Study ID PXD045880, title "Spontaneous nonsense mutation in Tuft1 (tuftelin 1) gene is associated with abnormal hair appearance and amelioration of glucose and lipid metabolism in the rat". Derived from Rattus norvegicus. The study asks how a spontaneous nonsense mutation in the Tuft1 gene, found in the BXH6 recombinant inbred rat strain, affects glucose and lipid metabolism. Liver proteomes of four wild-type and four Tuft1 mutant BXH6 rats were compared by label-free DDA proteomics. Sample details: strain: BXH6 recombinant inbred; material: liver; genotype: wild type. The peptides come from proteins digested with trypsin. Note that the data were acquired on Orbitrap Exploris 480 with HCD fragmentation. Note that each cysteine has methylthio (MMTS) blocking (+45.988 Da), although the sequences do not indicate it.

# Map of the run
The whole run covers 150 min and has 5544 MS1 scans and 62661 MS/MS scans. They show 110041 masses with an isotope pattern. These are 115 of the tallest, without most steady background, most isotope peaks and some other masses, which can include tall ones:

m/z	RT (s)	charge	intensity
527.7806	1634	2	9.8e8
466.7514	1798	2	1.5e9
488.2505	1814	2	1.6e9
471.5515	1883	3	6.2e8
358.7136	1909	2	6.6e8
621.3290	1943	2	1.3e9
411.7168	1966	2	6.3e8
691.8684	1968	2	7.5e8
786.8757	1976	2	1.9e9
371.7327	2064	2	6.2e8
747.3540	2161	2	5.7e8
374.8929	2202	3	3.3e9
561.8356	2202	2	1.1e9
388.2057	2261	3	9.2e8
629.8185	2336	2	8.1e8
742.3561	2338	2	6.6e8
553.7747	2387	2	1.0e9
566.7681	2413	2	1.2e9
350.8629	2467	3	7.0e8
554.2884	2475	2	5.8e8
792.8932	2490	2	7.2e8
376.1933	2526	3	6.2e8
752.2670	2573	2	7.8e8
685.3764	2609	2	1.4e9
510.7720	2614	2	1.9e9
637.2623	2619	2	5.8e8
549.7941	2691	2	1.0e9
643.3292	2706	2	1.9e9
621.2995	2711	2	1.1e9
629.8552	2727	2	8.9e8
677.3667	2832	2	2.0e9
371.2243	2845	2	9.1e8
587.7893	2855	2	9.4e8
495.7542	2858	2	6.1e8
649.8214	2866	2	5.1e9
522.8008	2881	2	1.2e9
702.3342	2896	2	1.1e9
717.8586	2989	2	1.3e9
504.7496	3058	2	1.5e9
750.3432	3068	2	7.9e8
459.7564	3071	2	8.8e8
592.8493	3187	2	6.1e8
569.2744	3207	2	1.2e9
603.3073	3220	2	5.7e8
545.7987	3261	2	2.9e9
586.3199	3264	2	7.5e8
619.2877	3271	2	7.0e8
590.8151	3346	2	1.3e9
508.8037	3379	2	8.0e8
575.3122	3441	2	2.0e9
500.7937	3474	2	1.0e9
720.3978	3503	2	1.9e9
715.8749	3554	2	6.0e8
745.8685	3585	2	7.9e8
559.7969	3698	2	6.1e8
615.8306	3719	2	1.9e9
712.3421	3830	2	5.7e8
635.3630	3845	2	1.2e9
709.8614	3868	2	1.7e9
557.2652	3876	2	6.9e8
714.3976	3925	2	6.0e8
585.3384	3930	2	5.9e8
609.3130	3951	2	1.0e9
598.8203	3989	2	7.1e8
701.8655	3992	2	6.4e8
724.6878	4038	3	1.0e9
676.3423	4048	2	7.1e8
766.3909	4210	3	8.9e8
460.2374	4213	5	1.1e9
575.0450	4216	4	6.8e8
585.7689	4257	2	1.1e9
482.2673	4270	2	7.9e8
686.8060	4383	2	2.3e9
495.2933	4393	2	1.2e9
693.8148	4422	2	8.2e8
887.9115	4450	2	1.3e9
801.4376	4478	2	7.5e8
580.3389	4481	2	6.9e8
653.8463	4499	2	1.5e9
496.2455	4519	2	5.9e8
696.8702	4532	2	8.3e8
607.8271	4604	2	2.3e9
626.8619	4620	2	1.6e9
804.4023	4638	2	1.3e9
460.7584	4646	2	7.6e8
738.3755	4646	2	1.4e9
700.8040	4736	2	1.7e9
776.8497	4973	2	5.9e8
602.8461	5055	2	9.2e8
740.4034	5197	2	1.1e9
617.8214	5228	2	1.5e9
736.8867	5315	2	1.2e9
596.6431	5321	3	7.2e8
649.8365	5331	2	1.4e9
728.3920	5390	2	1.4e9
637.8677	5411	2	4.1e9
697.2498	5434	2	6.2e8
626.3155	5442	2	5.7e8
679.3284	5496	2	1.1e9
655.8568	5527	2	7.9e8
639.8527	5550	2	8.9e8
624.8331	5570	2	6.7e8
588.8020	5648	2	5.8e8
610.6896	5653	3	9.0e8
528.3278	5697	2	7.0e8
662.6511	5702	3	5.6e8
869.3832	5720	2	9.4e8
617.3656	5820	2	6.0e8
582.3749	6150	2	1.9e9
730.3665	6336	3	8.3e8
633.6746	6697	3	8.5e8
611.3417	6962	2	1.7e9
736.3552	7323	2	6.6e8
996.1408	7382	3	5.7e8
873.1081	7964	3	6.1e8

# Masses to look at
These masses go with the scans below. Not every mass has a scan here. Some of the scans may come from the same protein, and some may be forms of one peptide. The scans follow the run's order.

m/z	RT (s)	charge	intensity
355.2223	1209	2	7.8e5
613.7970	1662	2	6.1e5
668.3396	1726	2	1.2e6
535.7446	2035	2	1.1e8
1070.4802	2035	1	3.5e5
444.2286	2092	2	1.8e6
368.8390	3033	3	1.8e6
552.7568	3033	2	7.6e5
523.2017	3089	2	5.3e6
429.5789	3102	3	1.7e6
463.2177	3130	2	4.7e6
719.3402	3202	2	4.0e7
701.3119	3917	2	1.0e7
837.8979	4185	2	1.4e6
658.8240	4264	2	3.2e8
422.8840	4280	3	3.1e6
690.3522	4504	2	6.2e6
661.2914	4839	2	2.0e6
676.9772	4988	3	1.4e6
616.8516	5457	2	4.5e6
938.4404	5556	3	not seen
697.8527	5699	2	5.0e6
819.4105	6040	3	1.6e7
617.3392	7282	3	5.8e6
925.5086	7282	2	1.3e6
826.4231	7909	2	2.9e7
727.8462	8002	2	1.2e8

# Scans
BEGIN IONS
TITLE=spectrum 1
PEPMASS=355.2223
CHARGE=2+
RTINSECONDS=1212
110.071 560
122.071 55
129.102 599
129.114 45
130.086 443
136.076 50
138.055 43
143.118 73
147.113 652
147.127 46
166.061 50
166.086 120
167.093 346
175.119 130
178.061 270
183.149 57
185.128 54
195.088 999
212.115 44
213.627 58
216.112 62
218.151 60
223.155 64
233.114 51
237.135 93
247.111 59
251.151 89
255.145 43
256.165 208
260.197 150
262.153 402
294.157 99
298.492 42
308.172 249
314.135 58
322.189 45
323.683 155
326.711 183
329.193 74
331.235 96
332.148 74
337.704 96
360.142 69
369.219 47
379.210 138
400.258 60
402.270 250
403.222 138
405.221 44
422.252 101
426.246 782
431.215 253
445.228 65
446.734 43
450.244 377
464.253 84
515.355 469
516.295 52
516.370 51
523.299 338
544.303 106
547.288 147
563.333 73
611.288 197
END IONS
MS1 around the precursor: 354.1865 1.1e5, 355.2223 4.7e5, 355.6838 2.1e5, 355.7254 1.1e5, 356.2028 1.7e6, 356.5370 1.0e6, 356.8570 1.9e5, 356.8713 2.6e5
Assignment: GHIAALK [99%]
Peak identities: 147.113 y1, 260.197 y2, 331.235 y3, 402.270 y4, 515.355 y5, 326.711 y6++, 195.088 b2, 308.172 b3, 379.210 b4, 450.244 b5, 563.333 b6, 129.102 y1-H2O, 130.086 y1-NH3, 167.093 a2, 422.252 a5, 185.128 internal IA, 223.155 internal HI-CO, 251.151 internal HI, 256.165 internal IAA, 322.189 internal HIA, 110.071 immonium H

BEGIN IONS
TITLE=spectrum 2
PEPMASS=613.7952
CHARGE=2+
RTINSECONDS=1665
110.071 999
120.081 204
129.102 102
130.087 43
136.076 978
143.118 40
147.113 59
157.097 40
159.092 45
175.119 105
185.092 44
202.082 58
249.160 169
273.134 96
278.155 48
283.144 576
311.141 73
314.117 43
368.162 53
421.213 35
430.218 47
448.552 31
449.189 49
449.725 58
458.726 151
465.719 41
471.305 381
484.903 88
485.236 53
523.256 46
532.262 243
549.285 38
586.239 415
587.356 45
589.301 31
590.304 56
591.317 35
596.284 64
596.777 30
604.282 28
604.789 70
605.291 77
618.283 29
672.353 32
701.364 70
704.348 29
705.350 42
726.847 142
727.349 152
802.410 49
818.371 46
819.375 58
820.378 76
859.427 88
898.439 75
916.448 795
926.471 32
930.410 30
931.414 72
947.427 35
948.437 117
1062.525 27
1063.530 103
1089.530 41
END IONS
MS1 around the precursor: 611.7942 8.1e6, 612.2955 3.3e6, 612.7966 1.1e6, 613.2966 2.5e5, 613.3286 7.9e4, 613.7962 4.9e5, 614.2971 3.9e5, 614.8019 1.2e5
Assignment: YFGGTDDPAKR [99%]
Peak identities: 175.119 y1, 471.305 y4, 701.364 y6, 802.410 y7, 859.427 y8, 430.218 y8++, 916.448 y9, 458.726 y9++, 1063.530 y10, 532.262 y10++, 311.141 b2, 368.162 b3, 421.213 y8-H2O++, 898.439 y9-H2O, 449.725 y9-H2O++, 523.256 y10-H2O++, 283.144 a2, 604.789 prec-H2O++, 605.291 prec-NH3++, 120.081 immonium F, 136.076 immonium Y

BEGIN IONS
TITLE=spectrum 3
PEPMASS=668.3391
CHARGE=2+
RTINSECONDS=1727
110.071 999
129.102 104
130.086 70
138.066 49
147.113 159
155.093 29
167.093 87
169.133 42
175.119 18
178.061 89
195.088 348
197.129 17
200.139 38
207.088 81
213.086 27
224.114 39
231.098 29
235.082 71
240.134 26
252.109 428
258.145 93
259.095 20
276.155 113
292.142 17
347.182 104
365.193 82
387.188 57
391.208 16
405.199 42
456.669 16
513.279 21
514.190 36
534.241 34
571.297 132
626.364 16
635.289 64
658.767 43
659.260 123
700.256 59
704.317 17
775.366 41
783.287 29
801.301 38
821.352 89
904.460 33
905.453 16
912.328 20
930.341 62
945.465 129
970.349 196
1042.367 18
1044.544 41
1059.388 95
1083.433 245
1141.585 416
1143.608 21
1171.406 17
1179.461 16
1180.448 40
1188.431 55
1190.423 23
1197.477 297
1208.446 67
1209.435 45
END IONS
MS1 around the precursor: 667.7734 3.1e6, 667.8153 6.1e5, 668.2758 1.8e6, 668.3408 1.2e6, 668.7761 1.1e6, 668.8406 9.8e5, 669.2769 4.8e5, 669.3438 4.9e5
Assignment: GHPVGLAEEEAAR [99%]
Peak identities: 175.119 y1, 704.317 y6, 775.366 y7, 945.465 y9, 1044.544 y10, 1141.585 y11, 571.297 y11++, 195.088 b2, 292.142 b3, 391.208 b4, 167.093 a2, 110.071 immonium H
Likely also present: HNLCGETEEEK, 2+, precursor 667.77. Ions: 147.113 y1, 252.109 b2, 276.155 y2, 365.193 b3, 405.199 y3, 514.190 b4, 534.241 y4, 635.289 y5, 700.256 b6, 801.301 b7, 821.352 y7, 930.341 b8, 970.349 y8, 1059.388 b9, 1083.433 y9, 1188.431 b10, 1197.477 y10

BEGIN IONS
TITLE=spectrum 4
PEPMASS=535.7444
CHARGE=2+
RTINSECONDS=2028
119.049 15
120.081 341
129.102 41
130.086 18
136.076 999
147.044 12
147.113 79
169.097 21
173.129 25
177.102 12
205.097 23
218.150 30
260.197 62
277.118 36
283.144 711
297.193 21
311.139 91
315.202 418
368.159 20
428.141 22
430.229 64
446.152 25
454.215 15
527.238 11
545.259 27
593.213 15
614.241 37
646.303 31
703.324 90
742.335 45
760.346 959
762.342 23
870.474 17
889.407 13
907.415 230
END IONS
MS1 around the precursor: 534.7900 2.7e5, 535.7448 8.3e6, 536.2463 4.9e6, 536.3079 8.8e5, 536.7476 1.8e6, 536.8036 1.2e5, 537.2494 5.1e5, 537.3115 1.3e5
Against scan 2, this peptide measures about 156.10 Da lighter. Recurring here: scan 2's b2 and b3. Shifted by that mass: scan 2's y4 to 315.202 (y3 here), y6 to 545.259 (y5 here), y7 to 646.303 (y6 here), y8 to 703.324 (y7 here), y9 to 760.346 (y8 here).
Assignment: YFGGTDDPAK [99%]
Peak identities: 147.113 y1, 218.150 y2, 315.202 y3, 430.229 y4, 545.259 y5, 646.303 y6, 703.324 y7, 760.346 y8, 907.415 y9, 454.215 y9++, 311.139 b2, 368.159 b3, 129.102 y1-H2O, 130.086 y1-NH3, 297.193 y3-H2O, 742.335 y8-H2O, 889.407 y9-H2O, 283.144 a2, 169.097 internal PA, 177.102 internal FG-CO, 205.097 internal FG, 120.081 immonium F, 136.076 immonium Y

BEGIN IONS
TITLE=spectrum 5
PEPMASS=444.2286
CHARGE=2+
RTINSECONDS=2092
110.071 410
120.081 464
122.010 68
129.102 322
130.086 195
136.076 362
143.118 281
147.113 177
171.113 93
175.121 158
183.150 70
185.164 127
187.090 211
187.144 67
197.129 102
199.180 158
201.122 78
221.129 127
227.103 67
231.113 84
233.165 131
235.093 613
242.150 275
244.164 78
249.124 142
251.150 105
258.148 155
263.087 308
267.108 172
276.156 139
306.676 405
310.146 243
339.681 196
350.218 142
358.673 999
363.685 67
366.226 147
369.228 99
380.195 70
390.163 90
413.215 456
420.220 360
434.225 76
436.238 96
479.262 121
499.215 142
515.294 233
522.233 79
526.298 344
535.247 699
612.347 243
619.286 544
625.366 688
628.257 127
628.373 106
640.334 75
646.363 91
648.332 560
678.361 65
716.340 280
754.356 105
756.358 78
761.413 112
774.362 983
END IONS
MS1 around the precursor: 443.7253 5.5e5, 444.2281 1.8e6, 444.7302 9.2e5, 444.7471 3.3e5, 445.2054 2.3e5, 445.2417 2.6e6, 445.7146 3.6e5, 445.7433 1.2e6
Assignment: LCVLHEK [99%]
Peak identities: 147.113 y1, 276.156 y2, 413.215 y3, 526.298 y4, 625.366 y5, 774.362 y6, 263.087 b2, 129.102 y1-H2O, 130.086 y1-NH3, 258.148 y2-H2O, 756.358 y6-H2O, 235.093 a2, 350.218 internal VLH, 380.195 internal LHE, 479.262 internal VLHE, 499.215 internal CVLH, 110.071 immonium H

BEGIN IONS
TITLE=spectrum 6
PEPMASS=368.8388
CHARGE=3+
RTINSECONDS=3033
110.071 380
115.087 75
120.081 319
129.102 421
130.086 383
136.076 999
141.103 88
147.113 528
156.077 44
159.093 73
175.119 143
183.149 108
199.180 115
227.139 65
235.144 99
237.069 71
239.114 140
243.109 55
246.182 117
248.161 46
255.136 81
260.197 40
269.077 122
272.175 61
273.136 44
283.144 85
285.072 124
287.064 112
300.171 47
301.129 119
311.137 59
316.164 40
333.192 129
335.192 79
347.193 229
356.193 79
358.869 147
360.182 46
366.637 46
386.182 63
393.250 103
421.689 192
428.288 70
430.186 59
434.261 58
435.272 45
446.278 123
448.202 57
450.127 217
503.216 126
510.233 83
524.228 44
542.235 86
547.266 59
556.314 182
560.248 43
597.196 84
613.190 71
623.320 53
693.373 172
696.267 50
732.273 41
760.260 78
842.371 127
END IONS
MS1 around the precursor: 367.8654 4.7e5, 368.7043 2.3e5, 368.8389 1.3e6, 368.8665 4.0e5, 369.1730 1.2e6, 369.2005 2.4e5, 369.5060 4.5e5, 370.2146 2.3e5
Assignment: VYCHYFVK [99%]
Peak identities: 147.113 y1, 246.182 y2, 393.250 y3, 556.314 y4, 693.373 y5, 347.193 y5++, 842.371 y6, 421.689 y6++, 503.216 y7++, 129.102 y1-H2O, 130.086 y1-NH3, 235.144 a2, 273.136 internal HY-CO, 283.144 internal YF-CO, 287.064 internal CH, 301.129 internal HY, 311.137 internal YF, 448.202 internal HYF, 450.127 internal YCH, 547.266 internal HYFV, 597.196 internal CHYF, 613.190 internal YCHY, 110.071 immonium H, 120.081 immonium F, 136.076 immonium Y

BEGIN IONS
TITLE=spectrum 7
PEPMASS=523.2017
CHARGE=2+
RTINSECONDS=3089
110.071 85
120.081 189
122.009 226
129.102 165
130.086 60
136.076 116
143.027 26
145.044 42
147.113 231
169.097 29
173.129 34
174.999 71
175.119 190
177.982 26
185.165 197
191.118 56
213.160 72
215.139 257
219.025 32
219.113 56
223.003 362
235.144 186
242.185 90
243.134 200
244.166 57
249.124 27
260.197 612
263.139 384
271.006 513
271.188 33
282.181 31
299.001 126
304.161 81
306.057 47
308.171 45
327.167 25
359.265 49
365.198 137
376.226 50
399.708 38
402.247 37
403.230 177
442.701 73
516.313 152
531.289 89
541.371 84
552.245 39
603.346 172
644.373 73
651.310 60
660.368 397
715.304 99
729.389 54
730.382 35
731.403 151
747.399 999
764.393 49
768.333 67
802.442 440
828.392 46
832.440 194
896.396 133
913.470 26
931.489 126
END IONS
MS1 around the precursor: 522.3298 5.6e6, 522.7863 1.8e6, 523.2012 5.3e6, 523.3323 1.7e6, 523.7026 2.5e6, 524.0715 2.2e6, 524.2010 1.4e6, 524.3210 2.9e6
Assignment: CCSGSLVER [99%]
Peak identities: 175.119 y1, 304.161 y2, 403.230 y3, 516.313 y4, 603.346 y5, 660.368 y6, 747.399 y7, 896.396 y8, 299.001 b2, 729.389 y7-H2O, 365.198 y7-H2O++, 122.009 a1, 271.006 a2

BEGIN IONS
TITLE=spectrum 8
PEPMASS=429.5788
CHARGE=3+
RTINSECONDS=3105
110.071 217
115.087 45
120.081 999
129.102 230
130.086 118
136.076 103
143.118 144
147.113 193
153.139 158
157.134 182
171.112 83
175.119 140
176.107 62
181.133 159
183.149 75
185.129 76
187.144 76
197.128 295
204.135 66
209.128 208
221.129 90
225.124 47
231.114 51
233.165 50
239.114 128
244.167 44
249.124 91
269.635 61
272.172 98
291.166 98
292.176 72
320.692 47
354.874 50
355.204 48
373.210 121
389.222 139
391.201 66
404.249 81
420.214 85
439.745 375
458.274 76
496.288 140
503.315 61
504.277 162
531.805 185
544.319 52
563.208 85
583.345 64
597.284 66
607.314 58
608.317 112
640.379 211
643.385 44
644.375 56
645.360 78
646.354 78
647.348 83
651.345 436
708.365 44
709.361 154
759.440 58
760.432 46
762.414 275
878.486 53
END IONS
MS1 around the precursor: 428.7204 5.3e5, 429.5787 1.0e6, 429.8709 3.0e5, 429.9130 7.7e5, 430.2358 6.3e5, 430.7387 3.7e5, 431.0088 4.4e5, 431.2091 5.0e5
Assignment: [Gln->pyro-Glu]-QLAITHHVLSGK [99%]
Peak identities: 147.113 y1, 204.135 y2, 291.166 y3, 404.249 y4, 503.315 y5, 640.379 y6, 320.692 y6++, 389.222 y7++, 878.486 y8, 439.745 y8++, 496.288 y9++, 531.805 y10++, 354.874 y10+++, 225.124 b2, 647.348 b6, 129.102 y1-H2O, 130.086 y1-NH3, 197.128 a2, 110.071 immonium H

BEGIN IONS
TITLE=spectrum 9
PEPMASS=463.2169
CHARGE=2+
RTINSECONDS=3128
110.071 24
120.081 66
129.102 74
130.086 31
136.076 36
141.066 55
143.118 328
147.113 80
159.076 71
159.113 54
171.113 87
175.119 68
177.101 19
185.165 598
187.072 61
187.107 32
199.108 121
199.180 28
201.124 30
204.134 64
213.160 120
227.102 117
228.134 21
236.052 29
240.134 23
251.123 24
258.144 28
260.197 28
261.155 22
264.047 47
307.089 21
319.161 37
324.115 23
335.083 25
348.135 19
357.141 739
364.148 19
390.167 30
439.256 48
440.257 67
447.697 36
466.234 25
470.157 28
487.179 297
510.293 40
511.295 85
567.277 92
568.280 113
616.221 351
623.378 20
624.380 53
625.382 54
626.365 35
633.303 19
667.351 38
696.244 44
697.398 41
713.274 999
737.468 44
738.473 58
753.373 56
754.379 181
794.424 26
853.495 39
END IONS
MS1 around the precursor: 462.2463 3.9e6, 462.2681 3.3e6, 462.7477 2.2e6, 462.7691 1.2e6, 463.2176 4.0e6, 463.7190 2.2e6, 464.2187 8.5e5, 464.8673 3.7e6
Assignment: VIPEYCR [99%]
Peak identities: 175.119 y1, 324.115 y2, 487.179 y3, 616.221 y4, 713.274 y5, 357.141 y5++, 213.160 b2, 439.256 b4, 307.089 y2-NH3, 470.157 y3-NH3, 696.244 y5-NH3, 348.135 y5-H2O++, 185.165 a2, 199.108 internal PE-CO, 227.102 internal PE, 390.167 internal PEY, 136.076 immonium Y
Likely also present: GLSVTFDGK, 2+, precursor 462.25. Ions: 147.113 y1, 171.113 b2, 204.134 y2, 258.144 b3, 319.161 y3, 567.277 y5, 753.373 y7

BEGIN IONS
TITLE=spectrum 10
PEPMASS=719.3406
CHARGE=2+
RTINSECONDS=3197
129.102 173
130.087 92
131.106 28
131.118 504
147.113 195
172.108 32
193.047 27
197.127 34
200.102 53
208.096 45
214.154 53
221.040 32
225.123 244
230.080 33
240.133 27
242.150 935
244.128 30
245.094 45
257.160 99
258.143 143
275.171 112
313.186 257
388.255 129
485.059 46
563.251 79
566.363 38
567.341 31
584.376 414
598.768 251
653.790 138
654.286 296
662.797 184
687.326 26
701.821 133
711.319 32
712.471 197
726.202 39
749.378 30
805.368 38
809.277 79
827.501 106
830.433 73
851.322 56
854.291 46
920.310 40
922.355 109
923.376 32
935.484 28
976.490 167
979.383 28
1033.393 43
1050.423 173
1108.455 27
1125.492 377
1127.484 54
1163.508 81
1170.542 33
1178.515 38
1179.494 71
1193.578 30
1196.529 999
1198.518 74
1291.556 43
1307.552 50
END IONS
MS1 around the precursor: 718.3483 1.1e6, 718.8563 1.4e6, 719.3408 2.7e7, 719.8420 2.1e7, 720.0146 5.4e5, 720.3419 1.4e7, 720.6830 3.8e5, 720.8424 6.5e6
Assignment: LQACCDKPVLQK [99%]
Peak identities: 147.113 y1, 275.171 y2, 388.255 y3, 584.376 y5, 712.471 y6, 827.501 y7, 976.490 y8, 1125.492 y9, 563.251 y9++, 1196.529 y10, 598.768 y10++, 662.797 y11++, 242.150 b2, 313.186 b3, 726.202 b6, 1050.423 b9, 1163.508 b10, 1291.556 b11, 129.102 y1-H2O, 130.087 y1-NH3, 257.160 y2-H2O, 258.143 y2-NH3, 1108.455 y9-NH3, 1178.515 y10-H2O, 1179.494 y10-NH3, 1307.552 y11-NH3, 653.790 y11-H2O++, 654.286 y11-NH3++, 225.123 b2-NH3, 1033.393 b9-NH3, 214.154 a2, 172.108 internal QA-CO, 193.047 internal AC-CO, 197.127 internal PV, 200.102 internal QA, 221.040 internal AC, 244.128 internal DK

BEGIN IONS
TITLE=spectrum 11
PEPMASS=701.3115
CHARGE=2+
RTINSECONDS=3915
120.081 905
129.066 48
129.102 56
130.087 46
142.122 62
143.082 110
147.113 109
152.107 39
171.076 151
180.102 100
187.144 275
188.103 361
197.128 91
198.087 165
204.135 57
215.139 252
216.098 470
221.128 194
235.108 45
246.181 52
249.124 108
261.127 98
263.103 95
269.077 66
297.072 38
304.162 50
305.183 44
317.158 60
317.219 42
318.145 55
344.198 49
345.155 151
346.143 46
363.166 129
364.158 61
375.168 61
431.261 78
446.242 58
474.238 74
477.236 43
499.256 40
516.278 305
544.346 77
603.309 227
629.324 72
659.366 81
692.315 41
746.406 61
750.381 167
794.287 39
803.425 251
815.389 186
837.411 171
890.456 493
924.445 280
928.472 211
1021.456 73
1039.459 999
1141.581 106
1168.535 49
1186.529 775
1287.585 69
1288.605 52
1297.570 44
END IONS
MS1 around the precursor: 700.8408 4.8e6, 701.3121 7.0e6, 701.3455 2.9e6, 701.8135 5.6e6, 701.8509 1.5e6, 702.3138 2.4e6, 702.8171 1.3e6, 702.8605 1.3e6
Assignment: NTFCSGSDLNAVK [99%]
Peak identities: 147.113 y1, 246.181 y2, 317.219 y3, 431.261 y4, 544.346 y5, 659.366 y6, 746.406 y7, 803.425 y8, 890.456 y9, 1039.459 y10, 1186.529 y11, 216.098 b2, 363.166 b3, 129.102 y1-H2O, 130.087 y1-NH3, 198.087 b2-H2O, 345.155 b3-H2O, 346.143 b3-NH3, 188.103 a2, 221.128 internal TF-CO, 249.124 internal TF, 269.077 internal FC-CO, 297.072 internal FC, 120.081 immonium F
Likely also present: LTFDSSFSPNTGK, 2+, precursor 700.84. Ions: 204.135 y2, 215.139 b2, 305.183 y3, 477.236 b4, 516.278 y5, 603.309 y6, 750.381 y7, 837.411 y8, 924.445 y9, 1287.585 y12

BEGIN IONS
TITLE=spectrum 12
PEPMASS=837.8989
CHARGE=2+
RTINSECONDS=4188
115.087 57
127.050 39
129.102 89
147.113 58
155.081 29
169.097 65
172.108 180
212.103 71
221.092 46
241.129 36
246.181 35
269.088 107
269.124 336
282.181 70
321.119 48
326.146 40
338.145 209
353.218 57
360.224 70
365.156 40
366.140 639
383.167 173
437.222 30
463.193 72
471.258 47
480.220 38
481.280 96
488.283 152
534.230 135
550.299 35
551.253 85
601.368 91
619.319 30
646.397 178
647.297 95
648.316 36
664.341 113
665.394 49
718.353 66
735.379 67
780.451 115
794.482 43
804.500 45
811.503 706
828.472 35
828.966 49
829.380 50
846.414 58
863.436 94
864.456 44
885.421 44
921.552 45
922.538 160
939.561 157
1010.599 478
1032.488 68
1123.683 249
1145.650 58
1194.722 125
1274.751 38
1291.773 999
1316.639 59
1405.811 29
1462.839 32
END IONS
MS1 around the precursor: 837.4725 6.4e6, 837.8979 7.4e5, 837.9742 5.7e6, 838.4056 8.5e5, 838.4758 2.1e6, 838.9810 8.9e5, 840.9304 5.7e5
Assignment: DDKGNLFNSQAFYR [60%]; something unlisted [40%]
Peak identities: 885.421 y7, 1032.488 y8, 1316.639 y11, 551.253 b10-H2O++, 829.380 prec-NH3++

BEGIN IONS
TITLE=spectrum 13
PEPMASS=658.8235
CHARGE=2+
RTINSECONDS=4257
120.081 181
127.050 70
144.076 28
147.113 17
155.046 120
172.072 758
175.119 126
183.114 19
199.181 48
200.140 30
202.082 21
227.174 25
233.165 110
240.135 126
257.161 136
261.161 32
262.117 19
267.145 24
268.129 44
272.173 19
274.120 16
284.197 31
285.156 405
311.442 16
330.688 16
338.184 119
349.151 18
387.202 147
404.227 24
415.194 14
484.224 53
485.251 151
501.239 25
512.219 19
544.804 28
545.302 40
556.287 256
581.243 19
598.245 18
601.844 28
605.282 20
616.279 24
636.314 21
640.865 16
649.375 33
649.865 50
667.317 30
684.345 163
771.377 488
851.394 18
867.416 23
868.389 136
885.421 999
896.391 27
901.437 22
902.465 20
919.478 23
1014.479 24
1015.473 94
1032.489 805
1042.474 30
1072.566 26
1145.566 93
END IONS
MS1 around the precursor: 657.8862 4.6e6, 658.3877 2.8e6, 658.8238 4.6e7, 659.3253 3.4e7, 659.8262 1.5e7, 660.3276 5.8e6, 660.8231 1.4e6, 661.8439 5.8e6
Assignment: GNLFNSQAFYR [99%]
Peak identities: 175.119 y1, 338.184 y2, 485.251 y3, 556.287 y4, 684.345 y5, 771.377 y6, 885.421 y7, 1032.489 y8, 1145.566 y9, 172.072 b2, 285.156 b3, 667.317 y5-NH3, 867.416 y7-H2O, 868.389 y7-NH3, 1014.479 y8-H2O, 155.046 b2-NH3, 267.145 b3-H2O, 268.129 b3-NH3, 415.194 b4-NH3, 144.076 a2, 257.161 a3, 202.082 internal NS, 233.165 internal LF-CO, 261.161 internal LF, 262.117 internal FN, 349.151 internal FNS, 120.081 immonium F

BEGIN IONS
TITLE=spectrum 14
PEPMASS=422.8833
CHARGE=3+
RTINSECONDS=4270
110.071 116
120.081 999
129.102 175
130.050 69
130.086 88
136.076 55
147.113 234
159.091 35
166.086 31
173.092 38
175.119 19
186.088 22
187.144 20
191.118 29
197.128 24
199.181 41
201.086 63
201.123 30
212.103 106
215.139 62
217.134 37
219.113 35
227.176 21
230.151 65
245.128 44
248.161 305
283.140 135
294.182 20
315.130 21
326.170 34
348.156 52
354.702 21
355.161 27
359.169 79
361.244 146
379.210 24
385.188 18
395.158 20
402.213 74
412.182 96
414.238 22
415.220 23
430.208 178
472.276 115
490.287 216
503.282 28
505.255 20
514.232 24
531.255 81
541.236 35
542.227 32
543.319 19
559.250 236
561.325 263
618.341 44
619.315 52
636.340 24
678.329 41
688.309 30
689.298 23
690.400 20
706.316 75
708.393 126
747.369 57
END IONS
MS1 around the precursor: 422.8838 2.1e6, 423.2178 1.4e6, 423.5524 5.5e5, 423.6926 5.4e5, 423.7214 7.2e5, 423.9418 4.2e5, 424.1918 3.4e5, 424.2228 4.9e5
Assignment: FPNAEFAEITK [99%]
Peak identities: 147.113 y1, 248.161 y2, 361.244 y3, 490.287 y4, 561.325 y5, 708.393 y6, 354.702 y6++, 245.128 b2, 359.169 b3, 430.208 b4, 559.250 b5, 706.316 b6, 129.102 y1-H2O, 130.086 y1-NH3, 230.151 y2-H2O, 472.276 y4-H2O, 543.319 y5-H2O, 541.236 b5-H2O, 542.227 b5-NH3, 688.309 b6-H2O, 689.298 b6-NH3, 217.134 a2, 402.213 a4, 531.255 a5, 678.329 a6, 173.092 internal AE-CO, 186.088 internal NA, 187.144 internal IT-CO, 191.118 internal FA-CO, 197.128 internal IT-H2O, 201.086 internal AE, 212.103 internal PN, 215.139 internal IT, 219.113 internal FA, 283.140 internal PNA, 315.130 internal NAE, 348.156 internal AEF, 412.182 internal PNAE, 415.220 internal AEIT, 120.081 immonium F

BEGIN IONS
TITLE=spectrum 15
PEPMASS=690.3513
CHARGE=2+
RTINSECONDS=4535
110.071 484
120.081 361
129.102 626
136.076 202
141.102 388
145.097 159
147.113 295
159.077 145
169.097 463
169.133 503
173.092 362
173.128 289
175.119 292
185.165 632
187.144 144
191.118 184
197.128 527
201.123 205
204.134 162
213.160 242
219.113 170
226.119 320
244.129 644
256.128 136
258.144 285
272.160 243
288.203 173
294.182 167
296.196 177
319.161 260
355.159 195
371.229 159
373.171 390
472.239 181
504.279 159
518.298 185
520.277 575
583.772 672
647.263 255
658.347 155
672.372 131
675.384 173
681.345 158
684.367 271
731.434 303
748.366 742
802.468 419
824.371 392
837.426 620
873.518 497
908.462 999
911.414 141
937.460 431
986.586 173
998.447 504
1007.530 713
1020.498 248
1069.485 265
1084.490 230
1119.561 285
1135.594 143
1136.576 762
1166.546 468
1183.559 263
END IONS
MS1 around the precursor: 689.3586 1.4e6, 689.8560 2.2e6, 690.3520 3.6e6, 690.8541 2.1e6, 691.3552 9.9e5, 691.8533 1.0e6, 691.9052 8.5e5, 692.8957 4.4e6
Assignment: DKEVAFWSELR [99%]
Peak identities: 175.119 y1, 288.203 y2, 504.279 y4, 837.426 y6, 908.462 y7, 1007.530 y8, 1136.576 y9, 244.129 b2, 373.171 b3, 472.239 b4, 226.119 b2-H2O, 355.159 b3-H2O, 681.345 prec-H2O++, 120.081 immonium F

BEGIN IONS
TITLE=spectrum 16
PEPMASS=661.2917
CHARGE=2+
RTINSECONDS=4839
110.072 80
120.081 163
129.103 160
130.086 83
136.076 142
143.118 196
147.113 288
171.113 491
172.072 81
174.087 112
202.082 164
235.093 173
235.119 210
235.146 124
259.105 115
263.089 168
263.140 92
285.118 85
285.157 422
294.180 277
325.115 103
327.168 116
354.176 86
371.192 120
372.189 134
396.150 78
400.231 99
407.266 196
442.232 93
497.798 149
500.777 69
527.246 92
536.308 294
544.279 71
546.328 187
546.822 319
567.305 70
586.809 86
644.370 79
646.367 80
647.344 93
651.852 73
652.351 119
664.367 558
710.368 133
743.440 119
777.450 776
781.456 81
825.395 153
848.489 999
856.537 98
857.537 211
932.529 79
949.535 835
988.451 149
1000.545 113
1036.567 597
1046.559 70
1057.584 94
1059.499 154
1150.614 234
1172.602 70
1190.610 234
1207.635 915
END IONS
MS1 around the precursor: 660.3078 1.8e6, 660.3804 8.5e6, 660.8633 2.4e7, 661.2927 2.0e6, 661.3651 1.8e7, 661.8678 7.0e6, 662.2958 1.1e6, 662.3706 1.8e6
Assignment: CLAYDFYPQR [90%]
Peak identities: 400.231 y3, 710.368 y5, 825.395 y6, 988.451 y7, 1059.499 y8, 1172.602 y9, 263.089 b2, 235.093 a2, 120.081 immonium F, 136.076 immonium Y

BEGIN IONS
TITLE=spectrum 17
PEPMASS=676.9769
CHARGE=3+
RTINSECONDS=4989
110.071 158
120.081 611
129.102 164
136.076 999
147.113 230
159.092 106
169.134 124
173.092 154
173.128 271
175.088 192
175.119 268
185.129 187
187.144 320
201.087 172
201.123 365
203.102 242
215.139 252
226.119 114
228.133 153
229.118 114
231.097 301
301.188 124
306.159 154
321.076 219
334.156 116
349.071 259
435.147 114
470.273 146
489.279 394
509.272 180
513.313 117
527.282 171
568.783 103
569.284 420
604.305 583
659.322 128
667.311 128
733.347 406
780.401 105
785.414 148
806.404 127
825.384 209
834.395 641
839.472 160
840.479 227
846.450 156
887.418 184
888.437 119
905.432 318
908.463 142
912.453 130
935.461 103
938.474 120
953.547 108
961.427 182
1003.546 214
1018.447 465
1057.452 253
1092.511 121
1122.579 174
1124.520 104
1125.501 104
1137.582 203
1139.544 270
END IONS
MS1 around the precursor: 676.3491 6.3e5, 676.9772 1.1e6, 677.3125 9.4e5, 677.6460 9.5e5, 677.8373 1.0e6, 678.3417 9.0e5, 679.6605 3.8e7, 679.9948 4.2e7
Assignment: EALNVFGDDYATEDGTGVR [99%]
Peak identities: 175.119 y1, 489.279 y5, 604.305 y6, 733.347 y7, 834.395 y8, 905.432 y9, 201.087 b2, 527.282 b5, 961.427 b9, 887.418 y9-H2O, 509.272 b5-H2O, 173.092 a2, 120.081 immonium F, 136.076 immonium Y

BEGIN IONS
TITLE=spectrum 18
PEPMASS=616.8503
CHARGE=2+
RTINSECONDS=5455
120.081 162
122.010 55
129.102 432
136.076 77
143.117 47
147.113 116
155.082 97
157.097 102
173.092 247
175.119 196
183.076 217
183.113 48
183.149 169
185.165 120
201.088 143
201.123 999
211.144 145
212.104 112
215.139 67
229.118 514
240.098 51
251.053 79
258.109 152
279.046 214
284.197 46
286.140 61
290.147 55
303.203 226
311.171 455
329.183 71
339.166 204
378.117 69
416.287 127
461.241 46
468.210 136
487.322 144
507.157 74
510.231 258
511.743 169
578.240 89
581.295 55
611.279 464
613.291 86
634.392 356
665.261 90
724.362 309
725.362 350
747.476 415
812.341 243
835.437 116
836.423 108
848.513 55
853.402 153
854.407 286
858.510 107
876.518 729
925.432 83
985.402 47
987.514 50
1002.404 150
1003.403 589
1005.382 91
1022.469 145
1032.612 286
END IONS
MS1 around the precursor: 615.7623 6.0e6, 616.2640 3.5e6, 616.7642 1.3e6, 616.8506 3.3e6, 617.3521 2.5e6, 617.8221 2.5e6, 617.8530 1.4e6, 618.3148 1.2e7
Assignment: EAGVELFAIGVK [99%]
Peak identities: 147.113 y1, 303.203 y3, 416.287 y4, 487.322 y5, 634.392 y6, 747.476 y7, 876.518 y8, 1032.612 y10, 201.088 b2, 258.109 b3, 987.514 b10, 129.102 y1-H2O, 858.510 y8-H2O, 183.076 b2-H2O, 240.098 b3-H2O, 339.166 b4-H2O, 468.210 b5-H2O, 581.295 b6-H2O, 173.092 a2, 286.140 internal GVE, 461.241 internal ELFA, 120.081 immonium F
Likely also present: DLCELTGYDR, 2+, precursor 615.76. Ions: 175.119 y1, 229.118 b2, 290.147 y2, 378.117 b3, 507.157 b4, 510.231 y4, 611.279 y5, 724.362 y6, 853.402 y7, 1002.404 y8

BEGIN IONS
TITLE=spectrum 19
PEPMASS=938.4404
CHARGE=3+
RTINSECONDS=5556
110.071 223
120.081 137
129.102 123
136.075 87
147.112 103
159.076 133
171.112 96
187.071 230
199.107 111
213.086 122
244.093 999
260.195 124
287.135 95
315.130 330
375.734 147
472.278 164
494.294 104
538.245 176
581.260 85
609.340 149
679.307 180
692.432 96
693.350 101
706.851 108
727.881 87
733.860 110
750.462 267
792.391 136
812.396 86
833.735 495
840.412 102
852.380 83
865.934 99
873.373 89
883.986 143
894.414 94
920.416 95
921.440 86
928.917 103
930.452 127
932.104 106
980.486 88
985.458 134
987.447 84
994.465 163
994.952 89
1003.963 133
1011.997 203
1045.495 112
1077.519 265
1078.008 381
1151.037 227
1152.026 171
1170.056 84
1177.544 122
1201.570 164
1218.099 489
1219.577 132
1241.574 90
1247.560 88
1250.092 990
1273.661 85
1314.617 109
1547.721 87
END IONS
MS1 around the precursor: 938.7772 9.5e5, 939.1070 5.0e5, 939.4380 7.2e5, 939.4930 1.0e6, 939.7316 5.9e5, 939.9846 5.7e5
Assignment: DAGAPTFMYEFEYRPSFVSAM[Oxidation]RPK [99%]
Peak identities: 147.112 y1, 727.881 y12++, 792.391 y13++, 865.934 y14++, 930.452 y15++, 1011.997 y16++, 1077.519 y17++, 1151.037 y18++, 1201.570 y19++, 1250.092 y20++, 187.071 b2, 244.093 b3, 315.130 b4, 129.102 y1-H2O, 1273.661 y11-H2O, 921.440 y15-H2O++, 1218.099 y20-CH4SO++, 1241.574 y20-NH3++, 159.076 a2, 287.135 a4, 171.112 internal PT-CO, 199.107 internal PT, 120.081 immonium F, 136.075 immonium Y

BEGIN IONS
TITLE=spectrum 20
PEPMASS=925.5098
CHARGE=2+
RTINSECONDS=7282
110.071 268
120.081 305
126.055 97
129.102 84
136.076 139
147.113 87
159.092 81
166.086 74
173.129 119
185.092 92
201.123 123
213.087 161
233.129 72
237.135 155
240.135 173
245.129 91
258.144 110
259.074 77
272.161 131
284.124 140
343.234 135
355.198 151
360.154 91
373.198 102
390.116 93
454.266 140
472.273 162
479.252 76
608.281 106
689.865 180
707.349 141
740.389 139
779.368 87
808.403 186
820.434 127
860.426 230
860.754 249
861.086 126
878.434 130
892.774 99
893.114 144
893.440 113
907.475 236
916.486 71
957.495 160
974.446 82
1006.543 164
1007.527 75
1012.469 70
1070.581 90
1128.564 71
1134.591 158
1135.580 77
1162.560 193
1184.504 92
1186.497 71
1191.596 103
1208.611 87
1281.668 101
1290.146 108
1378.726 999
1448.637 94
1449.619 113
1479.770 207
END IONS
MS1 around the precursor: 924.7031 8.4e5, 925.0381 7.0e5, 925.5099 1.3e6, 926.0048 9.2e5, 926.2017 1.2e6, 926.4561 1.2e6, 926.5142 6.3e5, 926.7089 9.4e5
Assignment: VTGLTPFQVVCLQASLK [90%]
Peak identities: 147.113 y1, 808.403 y7, 907.475 y8, 1006.543 y9, 1134.591 y10, 1281.668 y11, 1378.726 y12, 689.865 y12++, 1479.770 y13, 740.389 y13++, 201.123 b2, 258.144 b3, 472.273 b5, 1191.596 b11, 129.102 y1-H2O, 240.135 b3-H2O, 454.266 b5-H2O, 173.129 a2, 916.486 prec-H2O++, 245.129 internal PF, 272.161 internal TGL, 120.081 immonium F

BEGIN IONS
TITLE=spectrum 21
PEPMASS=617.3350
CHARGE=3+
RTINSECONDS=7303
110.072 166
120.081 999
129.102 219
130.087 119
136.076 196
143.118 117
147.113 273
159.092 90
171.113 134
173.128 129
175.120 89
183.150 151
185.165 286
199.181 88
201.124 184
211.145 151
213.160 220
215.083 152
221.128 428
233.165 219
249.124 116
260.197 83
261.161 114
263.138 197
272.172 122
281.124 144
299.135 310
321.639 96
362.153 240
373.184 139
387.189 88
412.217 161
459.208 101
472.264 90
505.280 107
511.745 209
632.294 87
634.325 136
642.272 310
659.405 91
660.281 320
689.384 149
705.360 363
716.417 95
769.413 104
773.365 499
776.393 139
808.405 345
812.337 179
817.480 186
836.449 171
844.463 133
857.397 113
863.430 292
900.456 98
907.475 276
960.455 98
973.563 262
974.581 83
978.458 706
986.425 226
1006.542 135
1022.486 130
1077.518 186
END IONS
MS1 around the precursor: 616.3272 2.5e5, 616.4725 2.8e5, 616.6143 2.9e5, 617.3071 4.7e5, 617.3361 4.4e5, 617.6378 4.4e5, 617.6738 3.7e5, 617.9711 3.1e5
Same neutral mass as scan 20, in a different charge state and at about the same time. Recurring here: that scan's b2, y1, y7, y8 and y9.
Assignment: VTGLTPFQVVCLQASLK [90%]
Peak identities: 147.113 y1, 260.197 y2, 659.405 y6, 808.405 y7, 907.475 y8, 1006.542 y9, 201.124 b2, 844.463 b8, 129.102 y1-H2O, 130.087 y1-NH3, 173.128 a2, 373.184 internal PFQ, 120.081 immonium F

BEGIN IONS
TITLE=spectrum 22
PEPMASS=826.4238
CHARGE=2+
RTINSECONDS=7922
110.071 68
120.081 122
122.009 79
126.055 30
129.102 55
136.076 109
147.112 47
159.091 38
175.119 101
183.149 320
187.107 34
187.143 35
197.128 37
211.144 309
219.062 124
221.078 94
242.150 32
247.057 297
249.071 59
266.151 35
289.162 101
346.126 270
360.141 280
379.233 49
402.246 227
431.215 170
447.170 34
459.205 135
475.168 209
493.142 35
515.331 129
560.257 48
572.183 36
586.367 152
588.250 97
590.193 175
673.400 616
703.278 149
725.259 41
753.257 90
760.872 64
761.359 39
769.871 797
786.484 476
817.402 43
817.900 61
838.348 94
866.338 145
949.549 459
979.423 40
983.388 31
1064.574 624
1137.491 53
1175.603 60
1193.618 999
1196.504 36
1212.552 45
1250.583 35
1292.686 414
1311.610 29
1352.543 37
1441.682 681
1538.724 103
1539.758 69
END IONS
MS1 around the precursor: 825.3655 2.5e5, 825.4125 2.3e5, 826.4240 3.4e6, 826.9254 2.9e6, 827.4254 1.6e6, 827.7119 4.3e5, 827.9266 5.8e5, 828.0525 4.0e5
Assignment: LPCVEDYLSAILNR [90%]
Peak identities: 175.119 y1, 289.162 y2, 402.246 y3, 515.331 y4, 586.367 y5, 673.400 y6, 786.484 y7, 949.549 y8, 1064.574 y9, 1193.618 y10, 1292.686 y11, 1441.682 y12, 1538.724 y13, 769.871 y13++, 211.144 b2, 360.141 b3, 459.205 b4, 588.250 b5, 703.278 b6, 866.338 b7, 979.423 b8, 1137.491 b10, 1250.583 b11, 1175.603 y10-H2O, 760.872 y13-H2O++, 761.359 y13-NH3++, 183.149 a2, 431.215 a4, 560.257 a5, 838.348 a7, 817.402 prec-H2O++, 817.900 prec-NH3++, 219.062 internal PC-CO, 221.078 internal CV-CO, 247.057 internal PC, 249.071 internal CV, 346.126 internal PCV, 475.168 internal PCVE, 493.142 internal CVED, 590.193 internal PCVED, 753.257 internal PCVEDY, 136.076 immonium Y

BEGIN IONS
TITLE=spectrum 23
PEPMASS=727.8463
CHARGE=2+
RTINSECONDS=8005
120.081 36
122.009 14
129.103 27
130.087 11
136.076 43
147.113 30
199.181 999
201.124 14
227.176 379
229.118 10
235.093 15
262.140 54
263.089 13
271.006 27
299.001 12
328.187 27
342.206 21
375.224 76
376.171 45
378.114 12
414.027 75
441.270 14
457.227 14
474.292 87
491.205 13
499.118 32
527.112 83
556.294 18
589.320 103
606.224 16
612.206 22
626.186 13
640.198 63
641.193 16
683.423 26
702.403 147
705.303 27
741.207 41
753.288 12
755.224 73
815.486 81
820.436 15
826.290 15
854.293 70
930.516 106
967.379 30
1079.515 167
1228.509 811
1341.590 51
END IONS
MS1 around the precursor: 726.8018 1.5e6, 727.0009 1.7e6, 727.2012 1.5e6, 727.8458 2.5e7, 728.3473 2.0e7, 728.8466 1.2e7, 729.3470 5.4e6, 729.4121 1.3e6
Assignment: LICCDILDVLDK [99%]
Peak identities: 147.113 y1, 262.140 y2, 375.224 y3, 474.292 y4, 589.320 y5, 702.403 y6, 815.486 y7, 930.516 y8, 1079.515 y9, 1228.509 y10, 1341.590 y11, 227.176 b2, 376.171 b3, 640.198 b5, 753.288 b6, 129.103 y1-H2O, 130.087 y1-NH3, 199.181 a2, 612.206 a5, 201.124 internal DI-CO, 229.118 internal DI, 235.093 internal IC-CO, 263.089 internal IC, 271.006 internal CC-CO, 299.001 internal CC, 328.187 internal LDV, 378.114 internal CDI, 414.027 internal CCD, 441.270 internal ILDV, 457.227 internal DILD, 527.112 internal ICCD

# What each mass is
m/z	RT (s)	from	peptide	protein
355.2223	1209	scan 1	GHIAALK	Gale
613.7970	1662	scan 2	YFGGTDDPAKR	Ces1d
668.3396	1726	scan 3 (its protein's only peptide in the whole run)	GHPVGLAEEEAAR	Trim14 (rests on one peptide)
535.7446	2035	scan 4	YFGGTDDPAK	Ces1d
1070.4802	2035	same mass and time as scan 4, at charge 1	YFGGTDDPAK	Ces1d
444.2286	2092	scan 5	LCVLHEK	Alb
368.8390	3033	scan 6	VYCHYFVK	Mrpl22
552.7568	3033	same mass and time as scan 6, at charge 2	VYCHYFVK	Mrpl22
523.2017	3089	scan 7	CCSGSLVER	Alb
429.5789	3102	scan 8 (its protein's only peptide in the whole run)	[Gln->pyro-Glu]-QLAITHHVLSGK	Bles03 (rests on one peptide)
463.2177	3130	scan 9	VIPEYCR	Arcn1
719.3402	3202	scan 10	LQACCDKPVLQK	Alb
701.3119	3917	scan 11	NTFCSGSDLNAVK	Echdc1
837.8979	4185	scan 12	DDKGNLFNSQAFYR (uncertain)	Baat, if the peptide is right
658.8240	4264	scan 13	GNLFNSQAFYR	Baat
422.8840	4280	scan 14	FPNAEFAEITK	Alb
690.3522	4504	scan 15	DKEVAFWSELR	Ces1d
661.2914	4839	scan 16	CLAYDFYPQR	Azgp1
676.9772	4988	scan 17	EALNVFGDDYATEDGTGVR	Gale
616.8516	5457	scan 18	EAGVELFAIGVK	Col14a1
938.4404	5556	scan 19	DAGAPTFMYEFEYRPSFVSAM[Oxidation]RPK	Ces1d
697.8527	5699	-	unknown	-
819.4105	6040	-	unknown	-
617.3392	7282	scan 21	VTGLTPFQVVCLQASLK	Baat
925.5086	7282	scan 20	VTGLTPFQVVCLQASLK	Baat
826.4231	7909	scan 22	LPCVEDYLSAILNR	Alb
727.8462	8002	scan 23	LICCDILDVLDK	Ywhae

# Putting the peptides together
- Scans 1 and 17: 2 peptides of UDP-glucose 4-epimerase (Gale, P18645). These scans cover residues 220-238 and 249-255 of its 347 residues.
- Scans 2, 4, 15 and 19: 4 peptides of Carboxylesterase 1D (Ces1d, P16303). These scans cover residues 401-411, 437-460 and 539-549 of its 565 residues.
- Scans 5, 7, 10, 14 and 22: 5 peptides of Albumin (Alb, P02770). These scans cover residues 247-257, 299-310, 470-490 and 500-508 of its 608 residues.
- Scans 13, 20 and 21: 2 peptides of Bile acid-CoA:amino acid N-acyltransferase (Baat, Q63276). These scans cover residues 21-37 and 41-51 of its 420 residues. Scan 12 may belong here too.